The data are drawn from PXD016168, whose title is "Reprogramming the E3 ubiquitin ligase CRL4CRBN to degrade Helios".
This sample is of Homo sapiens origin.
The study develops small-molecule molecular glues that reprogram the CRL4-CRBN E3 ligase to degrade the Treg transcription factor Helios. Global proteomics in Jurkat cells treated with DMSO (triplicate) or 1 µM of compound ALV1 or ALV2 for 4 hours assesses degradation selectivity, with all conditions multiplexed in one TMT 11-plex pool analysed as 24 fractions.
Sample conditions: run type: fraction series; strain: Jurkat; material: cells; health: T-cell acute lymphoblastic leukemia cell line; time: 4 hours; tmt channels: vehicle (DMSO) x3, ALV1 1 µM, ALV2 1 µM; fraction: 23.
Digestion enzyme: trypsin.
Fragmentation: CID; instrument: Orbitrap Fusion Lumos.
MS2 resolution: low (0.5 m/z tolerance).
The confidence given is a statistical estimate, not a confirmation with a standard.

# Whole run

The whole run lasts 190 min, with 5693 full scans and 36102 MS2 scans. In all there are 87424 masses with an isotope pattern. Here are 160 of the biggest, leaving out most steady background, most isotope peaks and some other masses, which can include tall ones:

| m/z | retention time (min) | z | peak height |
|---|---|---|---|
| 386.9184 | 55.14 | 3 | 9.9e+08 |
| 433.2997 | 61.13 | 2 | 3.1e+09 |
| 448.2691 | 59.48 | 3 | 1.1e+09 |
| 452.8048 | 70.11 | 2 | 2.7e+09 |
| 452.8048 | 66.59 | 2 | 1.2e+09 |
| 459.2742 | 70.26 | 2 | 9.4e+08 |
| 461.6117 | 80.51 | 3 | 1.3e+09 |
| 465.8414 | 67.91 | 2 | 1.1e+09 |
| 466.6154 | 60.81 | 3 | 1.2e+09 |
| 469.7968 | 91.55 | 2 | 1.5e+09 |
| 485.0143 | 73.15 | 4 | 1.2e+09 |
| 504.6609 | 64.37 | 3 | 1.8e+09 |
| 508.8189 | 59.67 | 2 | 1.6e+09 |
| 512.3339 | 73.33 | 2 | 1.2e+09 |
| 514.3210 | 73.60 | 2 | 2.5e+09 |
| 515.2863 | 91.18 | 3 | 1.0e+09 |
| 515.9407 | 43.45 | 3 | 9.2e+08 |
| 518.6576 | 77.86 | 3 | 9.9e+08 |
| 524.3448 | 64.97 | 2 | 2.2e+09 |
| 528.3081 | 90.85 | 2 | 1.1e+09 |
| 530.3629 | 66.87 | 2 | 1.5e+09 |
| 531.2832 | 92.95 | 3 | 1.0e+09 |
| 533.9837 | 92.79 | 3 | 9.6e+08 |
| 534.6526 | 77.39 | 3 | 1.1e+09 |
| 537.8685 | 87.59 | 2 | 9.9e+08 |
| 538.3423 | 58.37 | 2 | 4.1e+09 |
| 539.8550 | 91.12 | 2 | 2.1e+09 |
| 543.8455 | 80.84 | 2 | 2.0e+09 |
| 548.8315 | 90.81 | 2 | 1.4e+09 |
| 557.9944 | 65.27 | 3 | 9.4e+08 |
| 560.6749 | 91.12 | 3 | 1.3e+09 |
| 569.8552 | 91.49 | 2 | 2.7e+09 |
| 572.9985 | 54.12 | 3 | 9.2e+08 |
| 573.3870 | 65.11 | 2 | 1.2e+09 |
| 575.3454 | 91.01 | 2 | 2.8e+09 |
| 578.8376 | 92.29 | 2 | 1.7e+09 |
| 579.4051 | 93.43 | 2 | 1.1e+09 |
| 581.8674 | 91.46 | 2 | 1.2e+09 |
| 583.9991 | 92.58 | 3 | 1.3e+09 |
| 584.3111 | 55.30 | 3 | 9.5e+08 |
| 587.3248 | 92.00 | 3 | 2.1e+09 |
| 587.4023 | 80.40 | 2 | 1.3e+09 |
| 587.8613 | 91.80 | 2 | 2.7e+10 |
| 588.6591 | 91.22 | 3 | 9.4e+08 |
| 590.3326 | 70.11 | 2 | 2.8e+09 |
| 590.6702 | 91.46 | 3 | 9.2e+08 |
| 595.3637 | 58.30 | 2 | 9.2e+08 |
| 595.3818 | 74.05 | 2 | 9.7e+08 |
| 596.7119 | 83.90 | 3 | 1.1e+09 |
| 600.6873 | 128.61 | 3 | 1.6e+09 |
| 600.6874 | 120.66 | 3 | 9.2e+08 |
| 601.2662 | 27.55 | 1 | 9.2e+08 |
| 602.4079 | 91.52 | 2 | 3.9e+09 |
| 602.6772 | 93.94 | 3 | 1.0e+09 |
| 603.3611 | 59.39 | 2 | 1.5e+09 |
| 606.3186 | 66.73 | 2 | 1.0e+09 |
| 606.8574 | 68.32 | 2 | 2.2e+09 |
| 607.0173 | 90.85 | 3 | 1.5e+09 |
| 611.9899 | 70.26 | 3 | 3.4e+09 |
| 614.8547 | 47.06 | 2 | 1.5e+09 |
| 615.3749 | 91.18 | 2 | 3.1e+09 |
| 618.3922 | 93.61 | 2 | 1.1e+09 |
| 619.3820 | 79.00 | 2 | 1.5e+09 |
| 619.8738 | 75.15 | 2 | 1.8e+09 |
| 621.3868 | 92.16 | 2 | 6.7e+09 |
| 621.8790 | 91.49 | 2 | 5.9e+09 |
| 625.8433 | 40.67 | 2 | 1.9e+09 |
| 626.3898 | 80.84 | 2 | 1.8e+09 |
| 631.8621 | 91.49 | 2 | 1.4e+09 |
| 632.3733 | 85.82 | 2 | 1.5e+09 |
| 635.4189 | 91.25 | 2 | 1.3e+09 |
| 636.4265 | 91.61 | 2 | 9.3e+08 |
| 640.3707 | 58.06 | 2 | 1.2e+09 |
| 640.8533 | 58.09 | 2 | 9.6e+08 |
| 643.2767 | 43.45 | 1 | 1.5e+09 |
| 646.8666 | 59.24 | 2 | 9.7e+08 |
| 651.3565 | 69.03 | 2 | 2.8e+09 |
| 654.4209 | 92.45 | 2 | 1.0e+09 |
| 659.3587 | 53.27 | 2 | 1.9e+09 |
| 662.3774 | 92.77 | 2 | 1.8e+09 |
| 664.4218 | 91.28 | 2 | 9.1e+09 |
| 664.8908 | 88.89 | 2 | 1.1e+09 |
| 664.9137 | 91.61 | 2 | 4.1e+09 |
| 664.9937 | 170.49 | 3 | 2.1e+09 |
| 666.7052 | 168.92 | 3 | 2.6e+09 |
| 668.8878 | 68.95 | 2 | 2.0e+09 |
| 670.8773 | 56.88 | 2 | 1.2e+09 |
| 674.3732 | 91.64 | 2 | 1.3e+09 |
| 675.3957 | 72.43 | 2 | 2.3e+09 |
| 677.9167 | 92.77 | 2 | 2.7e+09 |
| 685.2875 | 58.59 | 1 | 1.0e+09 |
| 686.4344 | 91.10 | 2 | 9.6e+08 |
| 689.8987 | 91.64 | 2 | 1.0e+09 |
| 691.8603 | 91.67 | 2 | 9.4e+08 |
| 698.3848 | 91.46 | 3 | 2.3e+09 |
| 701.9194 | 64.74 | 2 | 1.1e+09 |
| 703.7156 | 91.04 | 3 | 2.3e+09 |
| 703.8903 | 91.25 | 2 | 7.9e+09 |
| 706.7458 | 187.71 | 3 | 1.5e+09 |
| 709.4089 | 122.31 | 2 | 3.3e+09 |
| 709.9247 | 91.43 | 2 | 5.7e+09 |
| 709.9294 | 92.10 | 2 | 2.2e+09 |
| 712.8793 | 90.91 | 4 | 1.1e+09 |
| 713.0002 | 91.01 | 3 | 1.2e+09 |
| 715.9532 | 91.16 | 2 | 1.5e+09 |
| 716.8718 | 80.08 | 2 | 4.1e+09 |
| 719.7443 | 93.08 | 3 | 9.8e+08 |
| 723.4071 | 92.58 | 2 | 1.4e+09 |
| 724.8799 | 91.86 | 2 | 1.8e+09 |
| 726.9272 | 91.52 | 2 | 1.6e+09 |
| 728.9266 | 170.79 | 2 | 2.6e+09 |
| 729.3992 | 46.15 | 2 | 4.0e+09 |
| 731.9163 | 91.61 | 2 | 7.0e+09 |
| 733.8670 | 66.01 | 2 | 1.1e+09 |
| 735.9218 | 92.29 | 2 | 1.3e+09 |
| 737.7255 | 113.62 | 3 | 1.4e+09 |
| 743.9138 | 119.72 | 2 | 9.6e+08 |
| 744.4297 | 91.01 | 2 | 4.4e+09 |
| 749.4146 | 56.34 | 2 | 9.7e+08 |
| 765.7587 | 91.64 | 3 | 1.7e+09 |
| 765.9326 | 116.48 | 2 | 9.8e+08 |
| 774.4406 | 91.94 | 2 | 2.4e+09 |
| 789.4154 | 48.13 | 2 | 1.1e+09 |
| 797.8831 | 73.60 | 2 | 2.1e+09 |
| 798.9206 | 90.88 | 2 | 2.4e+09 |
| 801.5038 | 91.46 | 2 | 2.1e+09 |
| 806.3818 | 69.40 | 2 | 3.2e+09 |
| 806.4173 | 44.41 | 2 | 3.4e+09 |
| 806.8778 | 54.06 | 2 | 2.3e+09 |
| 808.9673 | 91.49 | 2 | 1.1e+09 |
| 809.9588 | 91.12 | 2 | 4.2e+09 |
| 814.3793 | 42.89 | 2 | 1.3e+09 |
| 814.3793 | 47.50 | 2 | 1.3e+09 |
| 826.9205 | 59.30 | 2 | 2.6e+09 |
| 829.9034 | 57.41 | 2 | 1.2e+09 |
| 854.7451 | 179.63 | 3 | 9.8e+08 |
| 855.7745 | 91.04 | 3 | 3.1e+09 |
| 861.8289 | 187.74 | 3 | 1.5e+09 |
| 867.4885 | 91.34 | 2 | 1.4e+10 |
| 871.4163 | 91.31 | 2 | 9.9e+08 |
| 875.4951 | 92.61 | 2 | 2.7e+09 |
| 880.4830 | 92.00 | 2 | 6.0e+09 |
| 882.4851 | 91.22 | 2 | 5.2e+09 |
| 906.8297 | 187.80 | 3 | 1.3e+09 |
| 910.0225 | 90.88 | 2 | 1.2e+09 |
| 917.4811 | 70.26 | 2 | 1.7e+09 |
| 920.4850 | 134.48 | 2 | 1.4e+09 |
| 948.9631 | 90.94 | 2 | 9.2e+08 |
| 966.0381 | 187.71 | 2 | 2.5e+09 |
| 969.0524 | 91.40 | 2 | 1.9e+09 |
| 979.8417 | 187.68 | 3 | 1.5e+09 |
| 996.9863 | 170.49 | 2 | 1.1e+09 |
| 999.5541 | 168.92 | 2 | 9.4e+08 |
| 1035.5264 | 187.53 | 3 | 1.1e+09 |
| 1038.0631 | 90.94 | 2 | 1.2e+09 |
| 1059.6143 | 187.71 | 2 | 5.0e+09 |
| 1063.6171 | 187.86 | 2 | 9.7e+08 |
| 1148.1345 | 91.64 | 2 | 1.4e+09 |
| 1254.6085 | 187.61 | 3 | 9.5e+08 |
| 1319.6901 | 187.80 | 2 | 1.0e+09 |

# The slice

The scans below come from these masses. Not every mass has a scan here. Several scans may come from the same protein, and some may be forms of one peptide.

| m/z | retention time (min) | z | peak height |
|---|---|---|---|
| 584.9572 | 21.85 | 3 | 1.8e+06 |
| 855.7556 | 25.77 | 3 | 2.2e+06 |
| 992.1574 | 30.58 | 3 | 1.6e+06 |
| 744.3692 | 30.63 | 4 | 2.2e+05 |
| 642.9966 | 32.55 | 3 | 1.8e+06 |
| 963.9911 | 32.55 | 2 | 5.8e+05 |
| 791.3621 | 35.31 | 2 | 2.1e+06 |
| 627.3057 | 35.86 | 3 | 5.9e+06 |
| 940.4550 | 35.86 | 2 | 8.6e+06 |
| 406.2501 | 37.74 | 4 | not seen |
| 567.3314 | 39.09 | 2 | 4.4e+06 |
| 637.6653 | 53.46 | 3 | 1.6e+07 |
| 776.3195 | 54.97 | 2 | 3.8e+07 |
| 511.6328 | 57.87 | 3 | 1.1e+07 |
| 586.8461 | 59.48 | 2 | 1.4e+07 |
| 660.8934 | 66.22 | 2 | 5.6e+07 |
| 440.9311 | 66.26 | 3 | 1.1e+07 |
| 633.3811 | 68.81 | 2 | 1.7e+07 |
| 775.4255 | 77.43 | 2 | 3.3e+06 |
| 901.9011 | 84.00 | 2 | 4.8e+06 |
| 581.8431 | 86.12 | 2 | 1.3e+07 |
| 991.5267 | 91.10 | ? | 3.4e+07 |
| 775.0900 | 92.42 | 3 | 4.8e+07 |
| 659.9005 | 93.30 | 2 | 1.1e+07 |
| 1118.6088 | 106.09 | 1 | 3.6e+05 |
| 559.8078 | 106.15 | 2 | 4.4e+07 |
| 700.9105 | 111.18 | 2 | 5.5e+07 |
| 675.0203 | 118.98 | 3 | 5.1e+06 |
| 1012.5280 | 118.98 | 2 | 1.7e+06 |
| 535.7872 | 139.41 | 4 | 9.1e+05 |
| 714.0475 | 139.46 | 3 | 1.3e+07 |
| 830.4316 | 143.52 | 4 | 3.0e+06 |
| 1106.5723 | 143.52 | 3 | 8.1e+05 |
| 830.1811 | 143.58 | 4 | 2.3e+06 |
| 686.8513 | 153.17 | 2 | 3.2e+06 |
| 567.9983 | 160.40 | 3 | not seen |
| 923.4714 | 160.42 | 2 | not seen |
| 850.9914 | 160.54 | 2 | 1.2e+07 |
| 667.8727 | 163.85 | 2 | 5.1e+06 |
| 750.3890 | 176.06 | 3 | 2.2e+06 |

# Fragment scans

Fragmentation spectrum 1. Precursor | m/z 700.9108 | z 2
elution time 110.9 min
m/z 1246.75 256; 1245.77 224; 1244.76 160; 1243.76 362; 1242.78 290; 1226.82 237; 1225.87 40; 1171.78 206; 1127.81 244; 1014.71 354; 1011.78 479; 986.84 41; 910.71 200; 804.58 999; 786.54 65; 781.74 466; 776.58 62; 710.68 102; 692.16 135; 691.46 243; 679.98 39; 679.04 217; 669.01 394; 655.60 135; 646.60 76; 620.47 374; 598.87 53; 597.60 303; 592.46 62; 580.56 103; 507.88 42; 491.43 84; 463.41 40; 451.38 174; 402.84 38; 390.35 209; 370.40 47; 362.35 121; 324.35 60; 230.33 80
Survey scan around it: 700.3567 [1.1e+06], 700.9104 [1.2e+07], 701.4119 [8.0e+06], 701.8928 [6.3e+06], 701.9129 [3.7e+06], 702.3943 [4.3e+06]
Proposed sequence: (tmt)-C(cam)TEALPLLVR (near certain)
Explained peaks: 362.35 a1; 370.40 y3-NH3; 390.35 b1; 463.41 a2; 491.43 b2; 580.56 y5-NH3; 592.46 a3; 597.60 y5; 620.47 b3; 691.46 b4; 692.16 p-H2O(2+); 710.68 y6; 776.58 a5; 781.74 y7; 786.54 b5-H2O; 804.58 b5; 910.71 y8; 986.84 a7; 1011.78 y9; 1014.71 b7; 1127.81 b8; 1226.82 b9

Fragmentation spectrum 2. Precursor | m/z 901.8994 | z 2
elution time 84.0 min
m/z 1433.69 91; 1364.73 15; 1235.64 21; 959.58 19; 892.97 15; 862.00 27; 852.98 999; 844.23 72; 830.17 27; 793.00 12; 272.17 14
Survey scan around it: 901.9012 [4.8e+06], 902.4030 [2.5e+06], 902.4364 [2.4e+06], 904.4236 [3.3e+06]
Proposed sequence: (tmt)-QNTAWEFEES(ph)PR (very likely)
Explained peaks: 272.17 y2; 830.17 b5; 844.23 y6; 852.98 p-H3PO4(2+); 959.58 b6; 1235.64 b8; 1364.73 b9; 1433.69 b10-H3PO4

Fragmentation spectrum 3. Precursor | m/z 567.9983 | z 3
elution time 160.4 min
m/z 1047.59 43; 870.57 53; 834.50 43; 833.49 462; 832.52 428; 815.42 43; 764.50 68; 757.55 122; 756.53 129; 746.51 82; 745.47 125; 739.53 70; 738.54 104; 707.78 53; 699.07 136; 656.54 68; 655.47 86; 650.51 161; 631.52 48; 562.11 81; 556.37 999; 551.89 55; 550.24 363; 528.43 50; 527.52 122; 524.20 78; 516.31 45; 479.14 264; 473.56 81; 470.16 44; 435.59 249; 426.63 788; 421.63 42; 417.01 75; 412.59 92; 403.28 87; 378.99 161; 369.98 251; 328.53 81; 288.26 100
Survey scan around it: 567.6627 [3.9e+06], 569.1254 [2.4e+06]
Proposed sequence: (tmt)-LAIQTISDNLDLR via the M+1 peak (likely); alternatively (tmt)-LAIQTISDN(deam)LDLR (long shot)
The 1 Da shift has two readings: isotope or deamidation.
Explained peaks, assuming the first: 288.26 y2; 378.99 b5(2+); 403.28 y3; 417.01 y7(2+); 426.63 b6-H2O(2+); 435.59 b6(2+); 473.56 y8(2+); 479.14 b7(2+); 516.31 y4; 527.52 b3 or b8-H2O(2+); 655.47 b4; 738.54 b5-H2O; 745.47 y6; 756.53 b5; 815.42 y7-NH3; 832.52 y7

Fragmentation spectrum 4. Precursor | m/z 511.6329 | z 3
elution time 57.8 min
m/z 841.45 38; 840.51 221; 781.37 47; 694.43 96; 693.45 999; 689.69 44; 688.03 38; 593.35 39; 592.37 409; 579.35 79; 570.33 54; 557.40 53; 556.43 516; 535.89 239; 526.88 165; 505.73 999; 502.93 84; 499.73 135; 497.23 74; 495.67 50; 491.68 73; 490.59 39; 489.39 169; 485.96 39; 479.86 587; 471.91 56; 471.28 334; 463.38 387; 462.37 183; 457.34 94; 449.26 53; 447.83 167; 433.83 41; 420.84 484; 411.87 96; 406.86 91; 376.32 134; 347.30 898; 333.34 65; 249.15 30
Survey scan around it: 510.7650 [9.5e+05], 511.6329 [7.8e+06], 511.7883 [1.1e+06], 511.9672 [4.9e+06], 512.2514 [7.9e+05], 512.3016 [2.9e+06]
Proposed sequence: (tmt)-NLVHFTESK(tmt) (near certain)
Explained peaks: 347.30 y4(2+) or b4(2+); 376.32 y1; 411.87 b5-H2O(2+) or y5-H2O(2+); 420.84 y5(2+) or b5(2+); 457.34 b2; 462.37 b6-H2O(2+); 463.38 y2; 471.28 b6(2+); 489.39 y6(2+); 505.73 p-H2O(3+); 526.88 b7-H2O(2+); 535.89 b7(2+); 556.43 b3; 557.40 b3 isotope; 570.33 b8-H2O(2+); 579.35 b8(2+); 592.37 y3; 593.35 y3 isotope; 693.45 y4 or b4; 840.51 y5 or b5

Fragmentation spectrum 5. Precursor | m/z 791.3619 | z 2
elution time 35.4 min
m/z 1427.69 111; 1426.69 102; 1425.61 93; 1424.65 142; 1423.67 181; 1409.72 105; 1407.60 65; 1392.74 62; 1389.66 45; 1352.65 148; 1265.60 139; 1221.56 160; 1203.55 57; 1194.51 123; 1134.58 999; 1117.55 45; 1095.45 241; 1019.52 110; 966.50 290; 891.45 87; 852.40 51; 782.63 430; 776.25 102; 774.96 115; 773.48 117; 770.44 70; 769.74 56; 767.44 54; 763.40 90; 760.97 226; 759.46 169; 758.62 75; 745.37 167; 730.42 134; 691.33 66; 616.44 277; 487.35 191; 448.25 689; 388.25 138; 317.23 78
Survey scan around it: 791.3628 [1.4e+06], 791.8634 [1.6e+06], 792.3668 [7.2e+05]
Proposed sequence: (tmt)-SAVENC(cam)Q(deam)DSWR (very likely); alternatively (tmt)-SAVEN(deam)C(cam)QDSWR (long shot)
Positional isomers that this scan does not fully resolve.
Explained peaks, assuming the first: 317.23 b1; 388.25 b2; 448.25 y3; 487.35 b3; 616.44 b4; 730.42 b5; 782.63 p-H2O(2+); 852.40 y6; 966.50 y7; 1019.52 b7; 1095.45 y8; 1117.55 b8-NH3; 1134.58 b8; 1194.51 y9; 1203.55 b9-H2O; 1221.56 b9; 1265.60 y10; 1389.66 b10-H2O; 1407.60 b10

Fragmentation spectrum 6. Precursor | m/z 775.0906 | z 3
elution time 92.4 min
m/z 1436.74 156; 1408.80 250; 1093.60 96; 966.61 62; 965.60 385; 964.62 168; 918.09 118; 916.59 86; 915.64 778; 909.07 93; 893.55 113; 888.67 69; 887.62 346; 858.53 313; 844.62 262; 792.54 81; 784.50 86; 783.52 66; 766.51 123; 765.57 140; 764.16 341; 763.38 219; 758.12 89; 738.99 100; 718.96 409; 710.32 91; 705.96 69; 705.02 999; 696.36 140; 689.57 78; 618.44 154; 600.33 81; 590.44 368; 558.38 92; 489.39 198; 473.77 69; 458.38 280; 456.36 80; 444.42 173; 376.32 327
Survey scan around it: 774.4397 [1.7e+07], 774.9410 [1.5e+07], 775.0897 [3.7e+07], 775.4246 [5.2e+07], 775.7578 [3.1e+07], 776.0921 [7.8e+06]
Proposed sequence: (tmt)-SQIFSTAS(fo)DNQPTVTIK(tmt) (likely); alternatively (tmt)-SQIFSTASDNQPT(fo)VTIK(tmt) (long shot)
Positional isomers that this scan does not fully resolve.
Explained peaks, assuming the first: 376.32 y1; 444.42 y6(2+); 489.39 y2; 558.38 b3; 590.44 y3; 689.57 y4; 718.96 b11(2+); 792.54 b5; 858.53 b14-H2O(2+); 887.62 y6; 888.67 y6 isotope; 893.55 b6; 909.07 b15-H2O(2+); 918.09 b15(2+); 964.62 b7; 965.60 b16-H2O(2+); 1436.74 b11

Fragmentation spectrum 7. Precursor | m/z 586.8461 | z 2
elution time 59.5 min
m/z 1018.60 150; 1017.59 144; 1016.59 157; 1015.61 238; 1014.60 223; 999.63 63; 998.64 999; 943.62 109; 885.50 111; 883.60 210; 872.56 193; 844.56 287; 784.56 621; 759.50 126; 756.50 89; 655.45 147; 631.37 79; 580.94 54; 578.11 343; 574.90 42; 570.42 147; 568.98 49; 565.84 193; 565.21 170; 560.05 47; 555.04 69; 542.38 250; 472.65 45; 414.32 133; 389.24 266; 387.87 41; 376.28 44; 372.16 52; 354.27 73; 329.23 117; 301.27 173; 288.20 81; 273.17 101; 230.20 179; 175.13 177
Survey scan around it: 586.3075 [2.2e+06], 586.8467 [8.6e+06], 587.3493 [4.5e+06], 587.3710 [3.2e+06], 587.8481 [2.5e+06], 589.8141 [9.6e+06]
Proposed sequence: (tmt)-ALQLEVDR (near certain)
Explained peaks: 175.13 y1; 273.17 y2-NH3 or a1; 301.27 b1; 372.16 y3-NH3; 389.24 y3; 414.32 b2; 542.38 b3; 578.11 p-H2O(2+); 631.37 y5; 655.45 b4; 756.50 a5; 759.50 y6; 784.56 b5; 872.56 y7; 883.60 b6; 998.64 b7; 999.63 b7 isotope

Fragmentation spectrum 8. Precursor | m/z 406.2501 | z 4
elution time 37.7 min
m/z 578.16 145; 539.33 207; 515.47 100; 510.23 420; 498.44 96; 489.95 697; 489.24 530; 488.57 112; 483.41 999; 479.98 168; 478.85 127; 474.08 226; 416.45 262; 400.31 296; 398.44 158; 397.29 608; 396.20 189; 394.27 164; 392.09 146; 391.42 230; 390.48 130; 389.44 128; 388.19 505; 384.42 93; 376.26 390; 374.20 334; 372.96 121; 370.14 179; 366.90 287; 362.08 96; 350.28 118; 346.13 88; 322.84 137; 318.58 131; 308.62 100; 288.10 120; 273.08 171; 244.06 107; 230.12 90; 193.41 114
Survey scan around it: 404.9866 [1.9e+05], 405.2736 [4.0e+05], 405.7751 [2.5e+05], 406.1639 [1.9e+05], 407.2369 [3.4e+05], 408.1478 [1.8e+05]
Proposed sequence: (tmt)-REEFVSIK(tmt)R (very likely)
Explained peaks: 322.84 b3(2+); 366.90 y4(2+); 396.20 b4(2+); 416.45 y5(2+); 483.41 b8(3+); 489.24 b6(2+); 489.95 y6(2+)

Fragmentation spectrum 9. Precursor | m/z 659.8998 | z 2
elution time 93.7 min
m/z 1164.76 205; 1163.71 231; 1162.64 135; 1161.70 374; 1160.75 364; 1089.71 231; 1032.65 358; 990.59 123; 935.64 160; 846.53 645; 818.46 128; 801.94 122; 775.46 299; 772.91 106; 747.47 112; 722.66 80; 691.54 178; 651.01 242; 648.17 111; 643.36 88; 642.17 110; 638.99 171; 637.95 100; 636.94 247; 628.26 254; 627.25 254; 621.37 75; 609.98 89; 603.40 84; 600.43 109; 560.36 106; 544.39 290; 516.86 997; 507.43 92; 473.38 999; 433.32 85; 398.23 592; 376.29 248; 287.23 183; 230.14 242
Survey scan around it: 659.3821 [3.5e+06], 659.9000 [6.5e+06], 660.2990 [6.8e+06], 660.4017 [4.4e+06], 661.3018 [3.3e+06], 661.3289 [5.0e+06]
Proposed sequence: (tmt)-GPPFFAPK(tmt) (near certain)
Explained peaks: 287.23 b1; 376.29 y1; 473.38 y2; 516.86 y7(2+); 544.39 y3; 600.43 a4; 628.26 b4; 651.01 p-H2O(2+); 691.54 y4; 747.47 a5; 775.46 b5; 818.46 a6; 846.53 b6; 935.64 y6; 1032.65 y7

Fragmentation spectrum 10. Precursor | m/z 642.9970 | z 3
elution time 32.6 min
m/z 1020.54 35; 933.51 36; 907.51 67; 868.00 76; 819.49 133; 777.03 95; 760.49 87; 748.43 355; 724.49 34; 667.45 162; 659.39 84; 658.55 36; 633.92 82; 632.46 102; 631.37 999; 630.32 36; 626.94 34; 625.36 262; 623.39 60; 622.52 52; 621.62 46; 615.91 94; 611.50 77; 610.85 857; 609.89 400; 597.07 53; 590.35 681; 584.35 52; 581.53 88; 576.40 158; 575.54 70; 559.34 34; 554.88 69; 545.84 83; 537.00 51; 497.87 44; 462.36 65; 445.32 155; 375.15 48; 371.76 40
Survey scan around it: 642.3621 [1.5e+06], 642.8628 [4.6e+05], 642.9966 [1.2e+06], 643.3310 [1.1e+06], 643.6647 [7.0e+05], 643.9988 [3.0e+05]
Proposed sequence: (tmt)-LNTTTM(ox)SNATANSSIR (near certain)
Explained peaks: 445.32 y4-NH3; 462.36 y4; 545.84 b8-H2O(2+); 554.88 b8(2+); 559.34 y5-NH3; 576.40 y5; 581.53 b9-H2O(2+); 584.35 y11(2+); 590.35 b9(2+); 630.32 y6-NH3; 659.39 b4; 667.45 b11-H2O(2+); 724.49 b12-H2O(2+); 748.43 y7; 760.49 b5; 777.03 b13(2+); 819.49 y8; 868.00 b15-H2O(2+); 907.51 b6; 933.51 y9; 1020.54 y10

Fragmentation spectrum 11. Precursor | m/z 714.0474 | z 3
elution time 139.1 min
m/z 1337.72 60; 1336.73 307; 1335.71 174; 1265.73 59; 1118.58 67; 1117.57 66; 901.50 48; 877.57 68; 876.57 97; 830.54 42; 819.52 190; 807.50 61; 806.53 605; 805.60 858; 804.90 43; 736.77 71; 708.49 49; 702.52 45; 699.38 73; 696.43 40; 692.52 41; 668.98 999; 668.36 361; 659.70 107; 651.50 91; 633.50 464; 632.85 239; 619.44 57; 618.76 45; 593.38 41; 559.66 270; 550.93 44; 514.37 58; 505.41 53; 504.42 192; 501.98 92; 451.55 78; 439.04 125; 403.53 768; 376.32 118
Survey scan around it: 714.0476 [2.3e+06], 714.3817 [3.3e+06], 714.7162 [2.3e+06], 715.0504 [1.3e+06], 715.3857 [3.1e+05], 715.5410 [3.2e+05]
Proposed sequence: (tmt)-NAVGQMATDFAPGFQK(tmt) (near certain)
Explained peaks: 376.32 y1; 403.53 y5(2+); 439.04 y6(2+); 501.98 b8(2+); 504.42 y2; 505.41 y2 isotope; 514.37 b3; 559.66 b9(2+); 632.85 b10(2+); 651.50 y3; 659.70 b11-H2O(2+); 668.36 b11(2+); 699.38 b5; 708.49 y4; 805.60 y5; 830.54 b6; 876.57 y6; 877.57 y6 isotope; 901.50 b7; 1117.57 b9; 1335.71 b11

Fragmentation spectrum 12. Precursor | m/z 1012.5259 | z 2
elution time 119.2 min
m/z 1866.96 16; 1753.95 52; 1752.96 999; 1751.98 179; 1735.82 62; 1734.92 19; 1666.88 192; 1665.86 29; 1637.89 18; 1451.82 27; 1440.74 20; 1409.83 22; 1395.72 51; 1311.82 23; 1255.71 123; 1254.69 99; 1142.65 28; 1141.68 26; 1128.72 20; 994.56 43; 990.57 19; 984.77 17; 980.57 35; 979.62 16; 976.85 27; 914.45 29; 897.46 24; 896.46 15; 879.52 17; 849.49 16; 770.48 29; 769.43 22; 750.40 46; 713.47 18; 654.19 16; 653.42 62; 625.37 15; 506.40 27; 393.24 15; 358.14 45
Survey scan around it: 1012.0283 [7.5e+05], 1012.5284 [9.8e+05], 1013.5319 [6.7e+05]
Proposed sequence: (tmt)-QPEESNLN(deam)LPVWDPR (very likely)
Explained peaks: 713.47 b4; 769.43 y6; 896.46 b6-H2O; 897.46 b6-NH3; 914.45 b6; 979.62 y8-H2O; 980.57 y8-NH3; 1142.65 b8; 1255.71 b9; 1311.82 y11; 1440.74 y12; 1451.82 b11; 1637.89 b12; 1666.88 y14; 1734.92 b13-H2O; 1735.82 b13-NH3; 1752.96 b13; 1753.95 b13 isotope

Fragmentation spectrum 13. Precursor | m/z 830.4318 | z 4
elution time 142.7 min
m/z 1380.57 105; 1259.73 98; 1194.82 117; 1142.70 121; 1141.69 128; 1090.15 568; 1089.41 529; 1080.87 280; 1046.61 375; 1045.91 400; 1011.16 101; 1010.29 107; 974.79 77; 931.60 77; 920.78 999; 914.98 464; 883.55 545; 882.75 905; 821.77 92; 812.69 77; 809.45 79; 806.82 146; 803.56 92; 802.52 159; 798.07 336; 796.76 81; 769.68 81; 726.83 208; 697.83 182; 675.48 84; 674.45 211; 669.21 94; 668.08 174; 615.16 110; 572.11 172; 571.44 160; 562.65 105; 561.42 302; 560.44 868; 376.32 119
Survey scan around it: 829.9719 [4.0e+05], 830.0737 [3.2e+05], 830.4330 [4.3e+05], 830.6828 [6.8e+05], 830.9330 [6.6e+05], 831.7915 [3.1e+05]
Proposed sequence: (tmt)-LPQWTHPNSMDNLPSAASPLEQNPSK(tmt) via the M+1 peak (likely); alternatively (tmt)-LPQ(deam)WTHPNSMDNLPSAASPLEQNPSK(tmt) (long shot)
The 1 Da shift has two readings: isotope or deamidation.
Explained peaks, assuming the first: 376.32 y1; 560.44 y3; 561.42 y3 isotope; 571.44 y8(2+); 615.16 y9(2+); 674.45 y4; 675.48 y4 isotope; 802.52 y5; 803.56 y5 isotope; 821.77 y21(3+); 882.75 b13(2+); 931.60 y6; 974.79 b15(2+); 1010.29 b16(2+); 1045.91 b17(2+); 1089.41 b18(2+); 1141.69 y8

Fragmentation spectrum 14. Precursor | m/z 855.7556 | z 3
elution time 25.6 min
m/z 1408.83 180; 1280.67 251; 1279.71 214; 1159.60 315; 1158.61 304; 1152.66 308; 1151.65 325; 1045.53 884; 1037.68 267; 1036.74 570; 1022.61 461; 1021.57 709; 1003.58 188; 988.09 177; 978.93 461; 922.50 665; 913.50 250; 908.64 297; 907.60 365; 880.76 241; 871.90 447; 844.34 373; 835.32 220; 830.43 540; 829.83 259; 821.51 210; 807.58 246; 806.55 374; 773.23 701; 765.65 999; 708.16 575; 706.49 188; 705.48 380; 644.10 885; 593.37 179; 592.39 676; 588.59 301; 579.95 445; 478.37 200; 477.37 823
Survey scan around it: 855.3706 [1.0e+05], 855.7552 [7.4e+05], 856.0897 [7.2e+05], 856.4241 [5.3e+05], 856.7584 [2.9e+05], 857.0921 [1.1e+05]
Proposed sequence: (tmt)-ESC(cam)QSTVHQQDETTIDTK(tmt) (near certain)
Explained peaks: 477.37 y2; 478.37 y2 isotope; 579.95 b8(2+); 592.39 y3; 593.37 y3 isotope; 644.10 b9(2+); 705.48 y4; 706.49 y4 isotope; 708.16 b10(2+); 765.65 b11(2+); 773.23 y11(2+); 806.55 y5; 807.58 y5 isotope; 821.51 b5; 829.83 b12(2+); 880.76 b13(2+); 907.60 y6; 922.50 b6; 1003.58 b7-H2O; 1021.57 b7; 1022.61 b7 isotope; 1036.74 y7; 1037.68 y7 isotope; 1151.65 y8; 1158.61 b8; 1279.71 y9

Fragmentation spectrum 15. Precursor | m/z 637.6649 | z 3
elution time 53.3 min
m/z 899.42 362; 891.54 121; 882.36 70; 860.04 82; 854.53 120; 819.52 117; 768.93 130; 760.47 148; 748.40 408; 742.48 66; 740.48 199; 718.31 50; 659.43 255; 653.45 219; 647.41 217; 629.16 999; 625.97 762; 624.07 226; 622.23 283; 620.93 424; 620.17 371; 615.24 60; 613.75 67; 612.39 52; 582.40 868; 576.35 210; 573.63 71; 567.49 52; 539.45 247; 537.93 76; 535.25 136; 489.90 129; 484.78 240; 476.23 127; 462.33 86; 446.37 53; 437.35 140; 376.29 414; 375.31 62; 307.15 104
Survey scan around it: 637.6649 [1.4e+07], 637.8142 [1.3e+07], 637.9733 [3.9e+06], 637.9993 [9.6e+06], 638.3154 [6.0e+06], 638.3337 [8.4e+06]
Relative to scan 10, this peptide measures about 16.00 Da lighter. Shared peaks include scan 10's b4, b5, y4, y5, y7 and y8. Moved by the same mass, divided by the ion's charge: that scan's b6 to 891.54, b9(2+) to 582.40, b13(2+) to 768.93.
Proposed sequence: (tmt)-LNTTTMSNATANSSIR (near certain)
Explained peaks: 375.31 y3; 446.37 b6(2+); 462.33 y4; 489.90 b7(2+); 537.93 b8-H2O(2+); 567.49 y11-H2O(2+); 576.35 y5; 582.40 b9(2+); 624.07 b10-H2O(2+); 647.41 y6; 659.43 b4; 742.48 b5-H2O; 748.40 y7; 760.47 b5; 768.93 b13(2+); 819.52 y8; 860.04 b15-H2O(2+); 891.54 b6

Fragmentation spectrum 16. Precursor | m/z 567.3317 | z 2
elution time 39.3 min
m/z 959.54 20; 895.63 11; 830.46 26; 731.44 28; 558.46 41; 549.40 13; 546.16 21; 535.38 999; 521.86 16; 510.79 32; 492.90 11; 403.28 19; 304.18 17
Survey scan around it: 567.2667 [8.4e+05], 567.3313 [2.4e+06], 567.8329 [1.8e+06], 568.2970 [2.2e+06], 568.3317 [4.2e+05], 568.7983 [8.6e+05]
Proposed sequence: (tmt)-M(ox)QILVER (very likely)
Explained peaks: 304.18 y2; 403.28 y3; 558.46 p-H2O(2+); 731.44 b4; 830.46 b5; 959.54 b6

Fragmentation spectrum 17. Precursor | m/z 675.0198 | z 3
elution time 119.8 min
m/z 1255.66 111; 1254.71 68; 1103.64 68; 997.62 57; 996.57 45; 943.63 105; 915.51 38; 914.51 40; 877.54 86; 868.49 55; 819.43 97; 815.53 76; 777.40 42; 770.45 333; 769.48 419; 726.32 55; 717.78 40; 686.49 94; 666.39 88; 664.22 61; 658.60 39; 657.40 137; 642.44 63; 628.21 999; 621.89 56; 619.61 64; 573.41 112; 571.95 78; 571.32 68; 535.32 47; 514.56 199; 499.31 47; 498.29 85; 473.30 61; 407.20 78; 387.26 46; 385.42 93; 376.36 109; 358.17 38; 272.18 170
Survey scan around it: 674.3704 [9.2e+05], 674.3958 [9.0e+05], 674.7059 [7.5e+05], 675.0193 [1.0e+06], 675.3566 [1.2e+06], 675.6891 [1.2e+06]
Proposed sequence: (tmt)-QPEESNLNLPVWDPR (near certain)
Explained peaks: 272.18 y2; 358.17 b1; 385.42 y6(2+); 387.26 y3; 514.56 b7(2+); 571.32 b8(2+); 573.41 y4; 628.21 b9(2+); 769.48 y6; 914.51 b6; 996.57 y8; 1254.71 b9

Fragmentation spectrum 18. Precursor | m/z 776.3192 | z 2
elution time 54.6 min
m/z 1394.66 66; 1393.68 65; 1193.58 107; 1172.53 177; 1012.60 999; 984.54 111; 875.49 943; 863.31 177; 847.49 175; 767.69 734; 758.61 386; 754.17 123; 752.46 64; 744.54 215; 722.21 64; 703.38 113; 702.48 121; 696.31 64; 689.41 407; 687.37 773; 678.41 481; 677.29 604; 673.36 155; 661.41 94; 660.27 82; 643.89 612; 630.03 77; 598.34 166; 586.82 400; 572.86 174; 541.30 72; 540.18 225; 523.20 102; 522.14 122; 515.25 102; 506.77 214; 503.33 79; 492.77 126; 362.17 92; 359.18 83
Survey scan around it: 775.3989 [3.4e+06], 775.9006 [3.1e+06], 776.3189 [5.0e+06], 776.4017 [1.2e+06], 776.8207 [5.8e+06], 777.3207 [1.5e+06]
Proposed sequence: (tmt)-EGSWWHC(cam)NSC(cam) (near certain)
Explained peaks: 359.18 b1; 362.17 y3-H2O; 503.33 b3; 506.77 b6(2+); 522.14 y4-H2O; 540.18 y4; 541.30 y4 isotope; 586.82 b7(2+); 643.89 b8(2+); 660.27 y5-NH3; 661.41 a4; 677.29 y5; 687.37 b9(2+); 689.41 b4; 767.69 p-H2O(2+); 847.49 a5; 863.31 y6; 875.49 b5; 984.54 a6; 1012.60 b6; 1172.53 b7; 1193.58 y9

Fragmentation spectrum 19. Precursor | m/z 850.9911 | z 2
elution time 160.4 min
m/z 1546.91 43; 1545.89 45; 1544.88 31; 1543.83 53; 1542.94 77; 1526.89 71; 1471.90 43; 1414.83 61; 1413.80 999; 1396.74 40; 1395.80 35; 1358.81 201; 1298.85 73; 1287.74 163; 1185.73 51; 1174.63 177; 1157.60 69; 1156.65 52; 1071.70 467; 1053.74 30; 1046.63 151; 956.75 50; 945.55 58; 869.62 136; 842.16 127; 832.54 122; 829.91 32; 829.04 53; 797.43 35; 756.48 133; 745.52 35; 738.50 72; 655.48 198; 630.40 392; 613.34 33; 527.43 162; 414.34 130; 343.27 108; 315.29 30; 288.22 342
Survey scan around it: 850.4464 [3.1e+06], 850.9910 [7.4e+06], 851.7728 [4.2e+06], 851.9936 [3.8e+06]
Proposed sequence: (tmt)-LAIQTISDNLDLR (near certain)
Explained peaks: 288.22 y2; 315.29 a1; 343.27 b1; 414.34 b2; 527.43 b3; 613.34 y5-NH3; 630.40 y5; 655.48 b4; 738.50 b5-H2O; 745.52 y6; 756.48 b5; 832.54 y7; 842.16 p-H2O(2+); 869.62 b6; 945.55 y8; 956.75 b7; 1046.63 y9; 1053.74 b8-H2O; 1071.70 b8; 1156.65 y10-H2O; 1157.60 y10-NH3; 1174.63 y10; 1185.73 b9; 1287.74 y11; 1298.85 b10; 1358.81 y12; 1395.80 b11-H2O; 1396.74 b11-NH3; 1413.80 b11; 1414.83 b11 isotope; 1526.89 b12

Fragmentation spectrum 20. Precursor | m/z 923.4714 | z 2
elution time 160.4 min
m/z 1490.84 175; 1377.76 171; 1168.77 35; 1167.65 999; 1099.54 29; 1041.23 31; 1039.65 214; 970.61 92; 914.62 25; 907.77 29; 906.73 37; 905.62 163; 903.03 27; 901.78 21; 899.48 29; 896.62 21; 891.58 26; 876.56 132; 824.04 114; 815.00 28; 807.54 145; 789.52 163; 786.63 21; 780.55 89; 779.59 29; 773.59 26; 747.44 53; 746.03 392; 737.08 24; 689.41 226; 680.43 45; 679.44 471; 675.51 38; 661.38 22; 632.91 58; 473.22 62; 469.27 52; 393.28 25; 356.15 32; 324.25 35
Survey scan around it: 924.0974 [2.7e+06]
Proposed sequence: (tmt)-LSDTTEYQPILSSY (very likely)
Explained peaks: 356.15 y3; 469.27 y4; 661.38 y6-H2O; 679.44 y6; 680.43 y6 isotope; 747.44 b5; 789.52 y7-H2O; 807.54 y7; 876.56 b6; 914.62 p-H2O(2+); 970.61 y8; 1039.65 b7; 1099.54 y9; 1167.65 b8; 1168.77 b8 isotope; 1377.76 b10; 1490.84 b11

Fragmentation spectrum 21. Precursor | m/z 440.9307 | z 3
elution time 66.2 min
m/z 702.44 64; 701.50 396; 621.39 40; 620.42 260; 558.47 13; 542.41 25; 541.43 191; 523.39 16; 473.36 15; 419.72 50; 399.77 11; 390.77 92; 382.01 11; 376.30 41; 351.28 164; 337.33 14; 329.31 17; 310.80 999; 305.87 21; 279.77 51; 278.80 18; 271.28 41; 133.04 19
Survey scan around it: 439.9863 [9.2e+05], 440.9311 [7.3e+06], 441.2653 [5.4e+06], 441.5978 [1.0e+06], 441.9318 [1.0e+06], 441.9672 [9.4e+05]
Proposed sequence: (tmt)-VLVC(cam)PM(ox)K(tmt) (near certain)
Explained peaks: 271.28 b3(2+); 310.80 y3(2+); 329.31 b1; 351.28 b4(2+); 376.30 y1; 390.77 y4(2+) or b5-H2O(2+); 541.43 b3; 542.41 b3 isotope; 620.42 y3; 621.39 y3 isotope; 701.50 b4; 702.44 b4 isotope

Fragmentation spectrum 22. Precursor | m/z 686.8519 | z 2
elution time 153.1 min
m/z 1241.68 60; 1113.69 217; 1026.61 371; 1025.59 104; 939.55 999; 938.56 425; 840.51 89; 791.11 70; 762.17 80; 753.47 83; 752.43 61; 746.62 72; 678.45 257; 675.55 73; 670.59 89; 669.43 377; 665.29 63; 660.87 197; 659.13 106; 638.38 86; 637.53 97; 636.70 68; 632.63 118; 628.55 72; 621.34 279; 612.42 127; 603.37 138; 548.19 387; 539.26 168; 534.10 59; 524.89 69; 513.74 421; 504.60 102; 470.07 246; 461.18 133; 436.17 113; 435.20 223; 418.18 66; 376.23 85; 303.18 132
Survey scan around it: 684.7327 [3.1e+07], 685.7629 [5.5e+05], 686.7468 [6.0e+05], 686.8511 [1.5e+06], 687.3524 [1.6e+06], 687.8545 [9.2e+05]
Proposed sequence: (tmt)-FLFDSVSSQN (near certain)
Explained peaks: 418.18 y4-NH3; 435.20 y4; 603.37 y6-H2O; 621.34 y6; 637.53 b3; 752.43 b4; 938.56 b6; 1025.59 b7

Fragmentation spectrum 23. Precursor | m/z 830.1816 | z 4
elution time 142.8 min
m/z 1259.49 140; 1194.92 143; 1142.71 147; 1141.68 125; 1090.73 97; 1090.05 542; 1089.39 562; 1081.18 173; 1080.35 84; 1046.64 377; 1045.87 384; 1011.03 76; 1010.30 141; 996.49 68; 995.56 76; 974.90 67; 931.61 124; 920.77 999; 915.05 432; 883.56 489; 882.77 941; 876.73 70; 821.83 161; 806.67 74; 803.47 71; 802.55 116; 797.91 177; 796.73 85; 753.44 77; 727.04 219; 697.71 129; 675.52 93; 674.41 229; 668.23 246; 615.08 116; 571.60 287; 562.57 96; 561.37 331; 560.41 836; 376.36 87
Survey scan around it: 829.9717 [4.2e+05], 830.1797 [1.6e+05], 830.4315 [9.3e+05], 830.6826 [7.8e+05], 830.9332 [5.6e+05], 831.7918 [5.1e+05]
Proposed sequence: (tmt)-LPQWTHPNSMDNLPSAASPLEQNPSK(tmt) (very likely)
Explained peaks: 376.36 y1; 560.41 y3; 561.37 y3 isotope; 571.60 y8(2+); 615.08 y9(2+); 674.41 y4; 675.52 y4 isotope; 802.55 y5; 803.47 y5 isotope; 821.83 y21(3+); 882.77 b13(2+); 931.61 y6; 974.90 b15(2+); 1010.30 b16(2+); 1045.87 b17(2+); 1080.35 b18-H2O(2+); 1089.39 b18(2+); 1141.68 y8

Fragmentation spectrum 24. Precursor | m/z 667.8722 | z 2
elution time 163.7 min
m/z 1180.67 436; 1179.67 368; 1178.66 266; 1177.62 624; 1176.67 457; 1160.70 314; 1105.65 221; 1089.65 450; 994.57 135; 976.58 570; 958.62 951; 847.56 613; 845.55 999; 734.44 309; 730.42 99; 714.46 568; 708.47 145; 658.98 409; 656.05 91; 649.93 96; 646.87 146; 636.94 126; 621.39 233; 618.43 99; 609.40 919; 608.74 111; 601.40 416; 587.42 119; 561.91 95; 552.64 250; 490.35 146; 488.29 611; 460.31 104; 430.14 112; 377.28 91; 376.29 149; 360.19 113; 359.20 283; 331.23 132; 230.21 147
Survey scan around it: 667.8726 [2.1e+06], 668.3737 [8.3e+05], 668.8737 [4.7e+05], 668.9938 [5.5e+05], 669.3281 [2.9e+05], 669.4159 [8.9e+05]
Proposed sequence: (tmt)-EEILMLMAR (near certain)
Explained peaks: 331.23 a1; 359.20 b1 or y3-H2O; 377.28 y3; 460.31 a2; 488.29 b2; 490.35 y4; 601.40 b3; 621.39 y5; 658.98 p-H2O(2+); 714.46 b4; 734.44 y6; 845.55 b5; 847.56 y7; 958.62 b6; 976.58 y8; 1089.65 b7; 1160.70 b8

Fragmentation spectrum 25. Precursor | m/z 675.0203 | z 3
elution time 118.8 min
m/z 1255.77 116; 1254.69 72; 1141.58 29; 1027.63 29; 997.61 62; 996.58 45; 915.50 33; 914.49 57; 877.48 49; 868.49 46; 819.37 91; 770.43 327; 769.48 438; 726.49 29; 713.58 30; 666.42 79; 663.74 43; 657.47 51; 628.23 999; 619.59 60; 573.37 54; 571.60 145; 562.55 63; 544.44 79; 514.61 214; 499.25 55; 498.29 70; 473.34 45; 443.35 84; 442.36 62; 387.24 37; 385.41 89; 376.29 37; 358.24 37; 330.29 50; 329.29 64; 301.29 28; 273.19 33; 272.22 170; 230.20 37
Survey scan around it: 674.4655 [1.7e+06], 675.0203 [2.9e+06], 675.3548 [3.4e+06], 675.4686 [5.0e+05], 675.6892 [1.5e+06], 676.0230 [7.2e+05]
The same precursor as scan 17. The peaks in common include that scan's b9, b9(2+), y2, y3, y4, y6, y6(2+) and y8.
Proposed sequence: (tmt)-QPEESNLNLPVWDPR (near certain)
Explained peaks: 272.22 y2; 358.24 b1; 385.41 y6(2+); 387.24 y3; 514.61 b7(2+); 571.60 b8(2+); 573.37 y4; 628.23 b9(2+); 769.48 y6; 819.37 b12(2+); 914.49 b6; 915.50 b6 isotope; 996.58 y8; 1027.63 b7; 1141.58 b8; 1254.69 b9

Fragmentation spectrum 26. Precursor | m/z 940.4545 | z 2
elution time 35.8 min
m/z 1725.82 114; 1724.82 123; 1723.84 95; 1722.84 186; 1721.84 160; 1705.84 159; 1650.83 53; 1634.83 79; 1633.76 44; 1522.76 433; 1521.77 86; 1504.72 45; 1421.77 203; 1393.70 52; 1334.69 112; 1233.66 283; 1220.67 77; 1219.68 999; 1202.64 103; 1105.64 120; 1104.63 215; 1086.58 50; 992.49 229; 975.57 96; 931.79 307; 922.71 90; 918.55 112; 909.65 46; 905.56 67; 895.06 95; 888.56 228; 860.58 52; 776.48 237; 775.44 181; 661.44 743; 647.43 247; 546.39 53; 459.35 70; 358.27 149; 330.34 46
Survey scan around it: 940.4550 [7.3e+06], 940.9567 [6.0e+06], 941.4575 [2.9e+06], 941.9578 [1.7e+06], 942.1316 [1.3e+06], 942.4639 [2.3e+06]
Proposed sequence: (tmt)-QTSDNLSEEC(cam)QLAR (near certain)
Explained peaks: 330.34 a1; 358.27 b1; 459.35 b2; 546.39 b3; 647.43 y5; 661.44 b4; 775.44 b5; 776.48 y6; 860.58 a6; 888.56 b6; 905.56 y7; 931.79 p-H2O(2+); 975.57 b7; 992.49 y8; 1086.58 b8-H2O; 1104.63 b8; 1105.64 y9; 1202.64 y10-NH3; 1219.68 y10; 1220.67 y10 isotope; 1233.66 b9; 1334.69 y11; 1393.70 b10; 1421.77 y12; 1521.77 b11; 1522.76 y13; 1634.83 b12; 1705.84 b13

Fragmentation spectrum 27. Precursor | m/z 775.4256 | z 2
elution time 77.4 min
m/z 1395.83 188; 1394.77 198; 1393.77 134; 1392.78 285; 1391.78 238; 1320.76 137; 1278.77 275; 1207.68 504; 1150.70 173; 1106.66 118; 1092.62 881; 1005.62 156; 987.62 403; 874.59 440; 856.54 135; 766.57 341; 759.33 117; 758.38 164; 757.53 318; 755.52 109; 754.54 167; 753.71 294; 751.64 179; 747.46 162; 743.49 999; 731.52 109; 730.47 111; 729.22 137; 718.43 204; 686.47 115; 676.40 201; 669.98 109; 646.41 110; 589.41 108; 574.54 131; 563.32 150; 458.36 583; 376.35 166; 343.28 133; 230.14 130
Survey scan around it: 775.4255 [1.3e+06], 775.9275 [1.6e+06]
Proposed sequence: (tmt)-IDSTEVIYQPR (near certain)
Explained peaks: 343.28 b1; 458.36 b2; 563.32 y4; 646.41 b4; 676.40 y5; 747.46 a5; 757.53 b5-H2O or y6-H2O; 766.57 p-H2O(2+); 856.54 b6-H2O; 874.59 b6; 987.62 b7; 1005.62 y8; 1092.62 y9; 1150.70 b8; 1207.68 y10; 1278.77 b9

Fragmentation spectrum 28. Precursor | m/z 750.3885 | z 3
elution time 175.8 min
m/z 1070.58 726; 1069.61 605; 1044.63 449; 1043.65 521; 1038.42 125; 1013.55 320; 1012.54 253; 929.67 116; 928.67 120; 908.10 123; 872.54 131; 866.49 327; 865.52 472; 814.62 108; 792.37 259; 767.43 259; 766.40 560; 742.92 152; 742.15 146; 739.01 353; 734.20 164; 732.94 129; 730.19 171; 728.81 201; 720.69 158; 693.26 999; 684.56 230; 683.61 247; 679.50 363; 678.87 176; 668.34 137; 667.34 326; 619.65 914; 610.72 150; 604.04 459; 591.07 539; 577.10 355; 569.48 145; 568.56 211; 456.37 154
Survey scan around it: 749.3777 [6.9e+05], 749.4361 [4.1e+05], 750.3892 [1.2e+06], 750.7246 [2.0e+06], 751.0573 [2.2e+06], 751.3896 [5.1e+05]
Proposed sequence: (tmt)-LILNMNDHGFVVC(cam)AFNR (near certain)
Explained peaks: 456.37 b2; 591.07 b8(2+); 604.04 y10(2+); 619.65 b9(2+); 667.34 y5; 668.34 y5 isotope; 683.61 b4; 693.26 b10(2+); 766.40 y6; 767.43 y6 isotope; 792.37 b12(2+); 814.62 b5; 865.52 y7; 866.49 y7 isotope; 928.67 b6; 1012.54 y8; 1038.42 b16(2+); 1043.65 b7; 1069.61 y9

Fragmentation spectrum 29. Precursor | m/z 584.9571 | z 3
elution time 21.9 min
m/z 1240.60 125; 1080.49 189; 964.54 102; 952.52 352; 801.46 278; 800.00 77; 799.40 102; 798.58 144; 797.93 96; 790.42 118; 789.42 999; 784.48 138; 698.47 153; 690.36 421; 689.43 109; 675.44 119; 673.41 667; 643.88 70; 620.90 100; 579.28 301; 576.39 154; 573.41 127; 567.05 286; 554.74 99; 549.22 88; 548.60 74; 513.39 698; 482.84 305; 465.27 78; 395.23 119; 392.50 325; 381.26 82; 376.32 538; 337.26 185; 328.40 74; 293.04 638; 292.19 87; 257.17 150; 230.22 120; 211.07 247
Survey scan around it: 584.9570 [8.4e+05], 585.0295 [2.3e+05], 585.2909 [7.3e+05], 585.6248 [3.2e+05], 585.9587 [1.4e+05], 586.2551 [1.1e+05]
Proposed sequence: (tmt)-C(cam)GENVYQC(cam)HK(tmt) (near certain)
Explained peaks: 257.17 y2(2+); 328.40 y3-H2O(2+); 337.26 y3(2+); 376.32 y1; 395.23 b5(2+); 482.84 y5(2+); 513.39 y2; 576.39 b3; 579.28 p-H2O(3+); 620.90 b8(2+); 673.41 y3; 689.43 b9(2+); 690.36 b4; 784.48 y4-NH3; 789.42 b5; 790.42 b5 isotope; 801.46 y4; 952.52 b6; 964.54 y5; 1080.49 b7; 1240.60 b8

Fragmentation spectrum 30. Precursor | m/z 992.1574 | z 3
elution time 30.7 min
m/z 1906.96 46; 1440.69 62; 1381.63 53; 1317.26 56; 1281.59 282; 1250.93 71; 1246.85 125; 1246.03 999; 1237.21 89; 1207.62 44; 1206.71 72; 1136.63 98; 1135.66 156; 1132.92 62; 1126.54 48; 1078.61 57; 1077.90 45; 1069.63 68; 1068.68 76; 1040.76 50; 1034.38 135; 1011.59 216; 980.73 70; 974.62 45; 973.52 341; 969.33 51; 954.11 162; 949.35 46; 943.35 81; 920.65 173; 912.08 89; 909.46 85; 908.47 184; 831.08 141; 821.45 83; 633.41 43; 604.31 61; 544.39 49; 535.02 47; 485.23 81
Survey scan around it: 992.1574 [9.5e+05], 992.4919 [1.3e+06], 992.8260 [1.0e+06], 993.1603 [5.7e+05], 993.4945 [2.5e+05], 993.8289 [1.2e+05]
Proposed sequence: VNEAAPEK(tmt)PQDDSGTAGGISSTSASVNR (very likely)
Explained peaks: 485.23 b5; 535.02 b8(2+); 633.41 y6; 821.45 y8; 831.08 y23(3+); 908.47 y9; 909.46 y9 isotope; 920.65 b16(2+); 949.35 b17(2+); 954.11 y20(2+); 1034.38 b19(2+); 1068.68 b8; 1077.90 b20(2+); 1078.61 y11; 1132.92 y21(2+); 1135.66 y12; 1136.63 y12 isotope; 1206.71 y13; 1207.62 y13 isotope; 1246.03 y23(2+); 1250.93 b24(2+); 1281.59 y24(2+); 1906.96 y20

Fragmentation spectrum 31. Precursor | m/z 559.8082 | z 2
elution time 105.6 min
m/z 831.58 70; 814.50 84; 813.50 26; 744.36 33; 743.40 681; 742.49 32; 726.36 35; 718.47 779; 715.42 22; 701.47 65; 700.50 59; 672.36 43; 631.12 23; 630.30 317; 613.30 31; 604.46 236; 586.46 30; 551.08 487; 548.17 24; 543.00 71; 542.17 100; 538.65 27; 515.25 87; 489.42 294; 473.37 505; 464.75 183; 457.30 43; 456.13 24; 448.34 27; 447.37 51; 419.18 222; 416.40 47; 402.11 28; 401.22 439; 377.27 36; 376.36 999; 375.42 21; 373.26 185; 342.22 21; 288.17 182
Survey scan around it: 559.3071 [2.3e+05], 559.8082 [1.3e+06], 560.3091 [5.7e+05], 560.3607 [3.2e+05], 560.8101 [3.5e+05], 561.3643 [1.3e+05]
Proposed sequence: (ac)-MNINDLK(tmt) (near certain)
Explained peaks: 288.17 b2; 373.26 a3; 376.36 y1; 377.27 y1 isotope; 401.22 b3; 402.11 b3 isotope; 416.40 y5(2+); 473.37 y6(2+); 489.42 y2; 515.25 b4; 551.08 p-H2O(2+); 586.46 y3-H2O; 604.46 y3; 613.30 b5-NH3; 630.30 b5; 631.12 b5 isotope; 700.50 y4-H2O; 701.47 y4-NH3; 715.42 a6; 718.47 y4; 726.36 b6-NH3; 743.40 b6; 744.36 b6 isotope; 813.50 y5-H2O; 814.50 y5-NH3; 831.58 y5

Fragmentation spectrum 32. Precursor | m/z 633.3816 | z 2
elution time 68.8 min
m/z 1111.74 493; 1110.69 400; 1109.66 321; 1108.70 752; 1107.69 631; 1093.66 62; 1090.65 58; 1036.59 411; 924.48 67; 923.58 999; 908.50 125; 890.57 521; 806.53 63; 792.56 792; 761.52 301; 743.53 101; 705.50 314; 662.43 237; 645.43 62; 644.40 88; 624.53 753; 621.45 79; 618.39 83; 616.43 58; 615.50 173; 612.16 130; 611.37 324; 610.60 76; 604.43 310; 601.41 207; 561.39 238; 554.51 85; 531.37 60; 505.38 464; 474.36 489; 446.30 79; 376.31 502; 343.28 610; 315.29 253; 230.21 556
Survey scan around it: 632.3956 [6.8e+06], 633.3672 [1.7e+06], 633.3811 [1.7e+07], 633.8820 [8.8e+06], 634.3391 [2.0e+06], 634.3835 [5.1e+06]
Proposed sequence: (tmt)-LMSTVEK(tmt) (near certain)
Explained peaks: 315.29 a1; 343.28 b1; 376.31 y1; 446.30 a2; 474.36 b2; 505.38 y2; 561.39 b3; 604.43 y3; 624.53 p-H2O(2+); 644.40 b4-H2O; 662.43 b4; 705.50 y4; 743.53 b5-H2O; 761.52 b5; 792.56 y5; 890.57 b6; 923.58 y6; 924.48 y6 isotope

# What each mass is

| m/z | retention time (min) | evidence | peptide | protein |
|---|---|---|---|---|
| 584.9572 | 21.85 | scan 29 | (tmt)-C(cam)GENVYQC(cam)HK(tmt) | UBR4 |
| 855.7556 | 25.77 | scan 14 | (tmt)-ESC(cam)QSTVHQQDETTIDTK(tmt) | RB1CC1 |
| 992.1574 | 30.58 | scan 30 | VNEAAPEK(tmt)PQDDSGTAGGISSTSASVNR | UBR4 |
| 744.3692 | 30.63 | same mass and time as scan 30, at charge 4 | VNEAAPEK(tmt)PQDDSGTAGGISSTSASVNR | UBR4 |
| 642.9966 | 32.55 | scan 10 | (tmt)-LNTTTM(ox)SNATANSSIR | PRC1 |
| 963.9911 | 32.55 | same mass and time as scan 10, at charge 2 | (tmt)-LNTTTM(ox)SNATANSSIR | PRC1 |
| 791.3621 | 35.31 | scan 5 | (tmt)-SAVENC(cam)Q(deam)DSWR (site uncertain) | PGD |
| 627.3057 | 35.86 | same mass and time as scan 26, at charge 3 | (tmt)-QTSDNLSEEC(cam)QLAR | AFTPH |
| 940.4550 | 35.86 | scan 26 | (tmt)-QTSDNLSEEC(cam)QLAR | AFTPH |
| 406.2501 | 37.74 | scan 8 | (tmt)-REEFVSIK(tmt)R | PRC1 |
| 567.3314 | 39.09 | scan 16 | (tmt)-M(ox)QILVER | UBR4 |
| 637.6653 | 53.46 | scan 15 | (tmt)-LNTTTMSNATANSSIR | PRC1 |
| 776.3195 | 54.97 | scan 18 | (tmt)-EGSWWHC(cam)NSC(cam) | RANBP2 |
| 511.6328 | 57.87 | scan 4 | (tmt)-NLVHFTESK(tmt) | UBR4 |
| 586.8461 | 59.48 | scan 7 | (tmt)-ALQLEVDR | PRC1 |
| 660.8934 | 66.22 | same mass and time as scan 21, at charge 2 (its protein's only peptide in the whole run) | (tmt)-VLVC(cam)PM(ox)K(tmt) | RBBP5 (rests on one peptide) |
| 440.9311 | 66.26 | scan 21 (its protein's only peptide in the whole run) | (tmt)-VLVC(cam)PM(ox)K(tmt) | RBBP5 (rests on one peptide) |
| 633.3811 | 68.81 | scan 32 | (tmt)-LMSTVEK(tmt) | AFTPH |
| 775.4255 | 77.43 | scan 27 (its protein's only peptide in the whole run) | (tmt)-IDSTEVIYQPR | STK11 (rests on one peptide) |
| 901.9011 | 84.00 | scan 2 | (tmt)-QNTAWEFEES(ph)PR | TNRC6C |
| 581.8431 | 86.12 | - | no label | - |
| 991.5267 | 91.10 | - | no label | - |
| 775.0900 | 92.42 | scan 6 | (tmt)-SQIFSTAS(fo)DNQPTVTIK(tmt) (site uncertain) | HSPA5 |
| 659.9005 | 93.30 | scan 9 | (tmt)-GPPFFAPK(tmt) | RPRD2 |
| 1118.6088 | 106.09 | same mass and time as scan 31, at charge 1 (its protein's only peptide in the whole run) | (ac)-MNINDLK(tmt) | UAP1 (rests on one peptide) |
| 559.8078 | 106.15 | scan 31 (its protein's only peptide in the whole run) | (ac)-MNINDLK(tmt) | UAP1 (rests on one peptide) |
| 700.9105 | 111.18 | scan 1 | (tmt)-C(cam)TEALPLLVR | IPO5 |
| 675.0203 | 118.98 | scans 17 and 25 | (tmt)-QPEESNLNLPVWDPR | PAPOLG |
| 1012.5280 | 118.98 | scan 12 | (tmt)-QPEESNLN(deam)LPVWDPR | PAPOLG |
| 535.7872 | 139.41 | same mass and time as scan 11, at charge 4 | (tmt)-NAVGQMATDFAPGFQK(tmt) | IPO5 |
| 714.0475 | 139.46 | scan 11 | (tmt)-NAVGQMATDFAPGFQK(tmt) | IPO5 |
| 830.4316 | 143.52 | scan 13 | (tmt)-LPQWTHPNSMDNLPSAASPLEQNPSK(tmt) via the M+1 peak (uncertain) | TNRC6C |
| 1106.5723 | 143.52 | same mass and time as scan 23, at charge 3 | (tmt)-LPQWTHPNSMDNLPSAASPLEQNPSK(tmt) | TNRC6C |
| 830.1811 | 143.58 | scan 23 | (tmt)-LPQWTHPNSMDNLPSAASPLEQNPSK(tmt) | TNRC6C |
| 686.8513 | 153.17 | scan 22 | (tmt)-FLFDSVSSQN | IPO5 |
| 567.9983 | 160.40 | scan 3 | (tmt)-LAIQTISDNLDLR via the M+1 peak (uncertain) | PAPOLG |
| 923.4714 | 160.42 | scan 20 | (tmt)-LSDTTEYQPILSSY | RPRD2 |
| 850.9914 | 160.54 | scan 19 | (tmt)-LAIQTISDNLDLR | PAPOLG |
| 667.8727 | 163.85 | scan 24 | (tmt)-EEILMLMAR | PTCD3 |
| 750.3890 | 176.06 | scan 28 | (tmt)-LILNMNDHGFVVC(cam)AFNR | PGD |

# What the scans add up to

- Scans 1, 11 and 22: 3 peptides of Importin-5 (IPO5, O00410). These scans cover residues 135-144, 421-436 and 944-953 of its 1097 residues.
- Scans 2, 13 and 23: 2 peptides of Trinucleotide repeat-containing gene 6C protein (TNRC6C, Q9HCJ0). These scans cover residues 666-677 and 1504-1529 of its 1936 residues.
- Scans 3, 12, 17, 19 and 25: 2 peptides of Poly(A) polymerase gamma (PAPOLG, Q9BWT3). These scans cover residues 172-184 and 288-302 of its 736 residues.
- Scans 4, 16, 29 and 30: 4 peptides of E3 ubiquitin-protein ligase UBR4 (UBR4, Q5T4S7). These scans cover residues 2587-2595, 3677-3686, 3767-3794 and 4631-4637 of its 5183 residues.
- Scans 5 and 28: 2 peptides of 6-phosphogluconate dehydrogenase, decarboxylating (PGD, P52209). These scans cover residues 18-34 and 397-407 of its 483 residues.
- Scans 7, 8, 10 and 15: 3 peptides of Protein regulator of cytokinesis 1 (PRC1, O43663). These scans cover residues 171-179, 274-281 and 488-503 of its 620 residues.
- Scans 9 and 20: 2 peptides of Regulation of nuclear pre-mRNA domain-containing protein 2 (RPRD2, Q5VT52). These scans cover residues 863-876 and 1446-1453 of its 1461 residues.
- Scans 26 and 32: 2 peptides of Aftiphilin (AFTPH, Q6ULP2). These scans cover residues 502-515 and 876-882 of its 936 residues.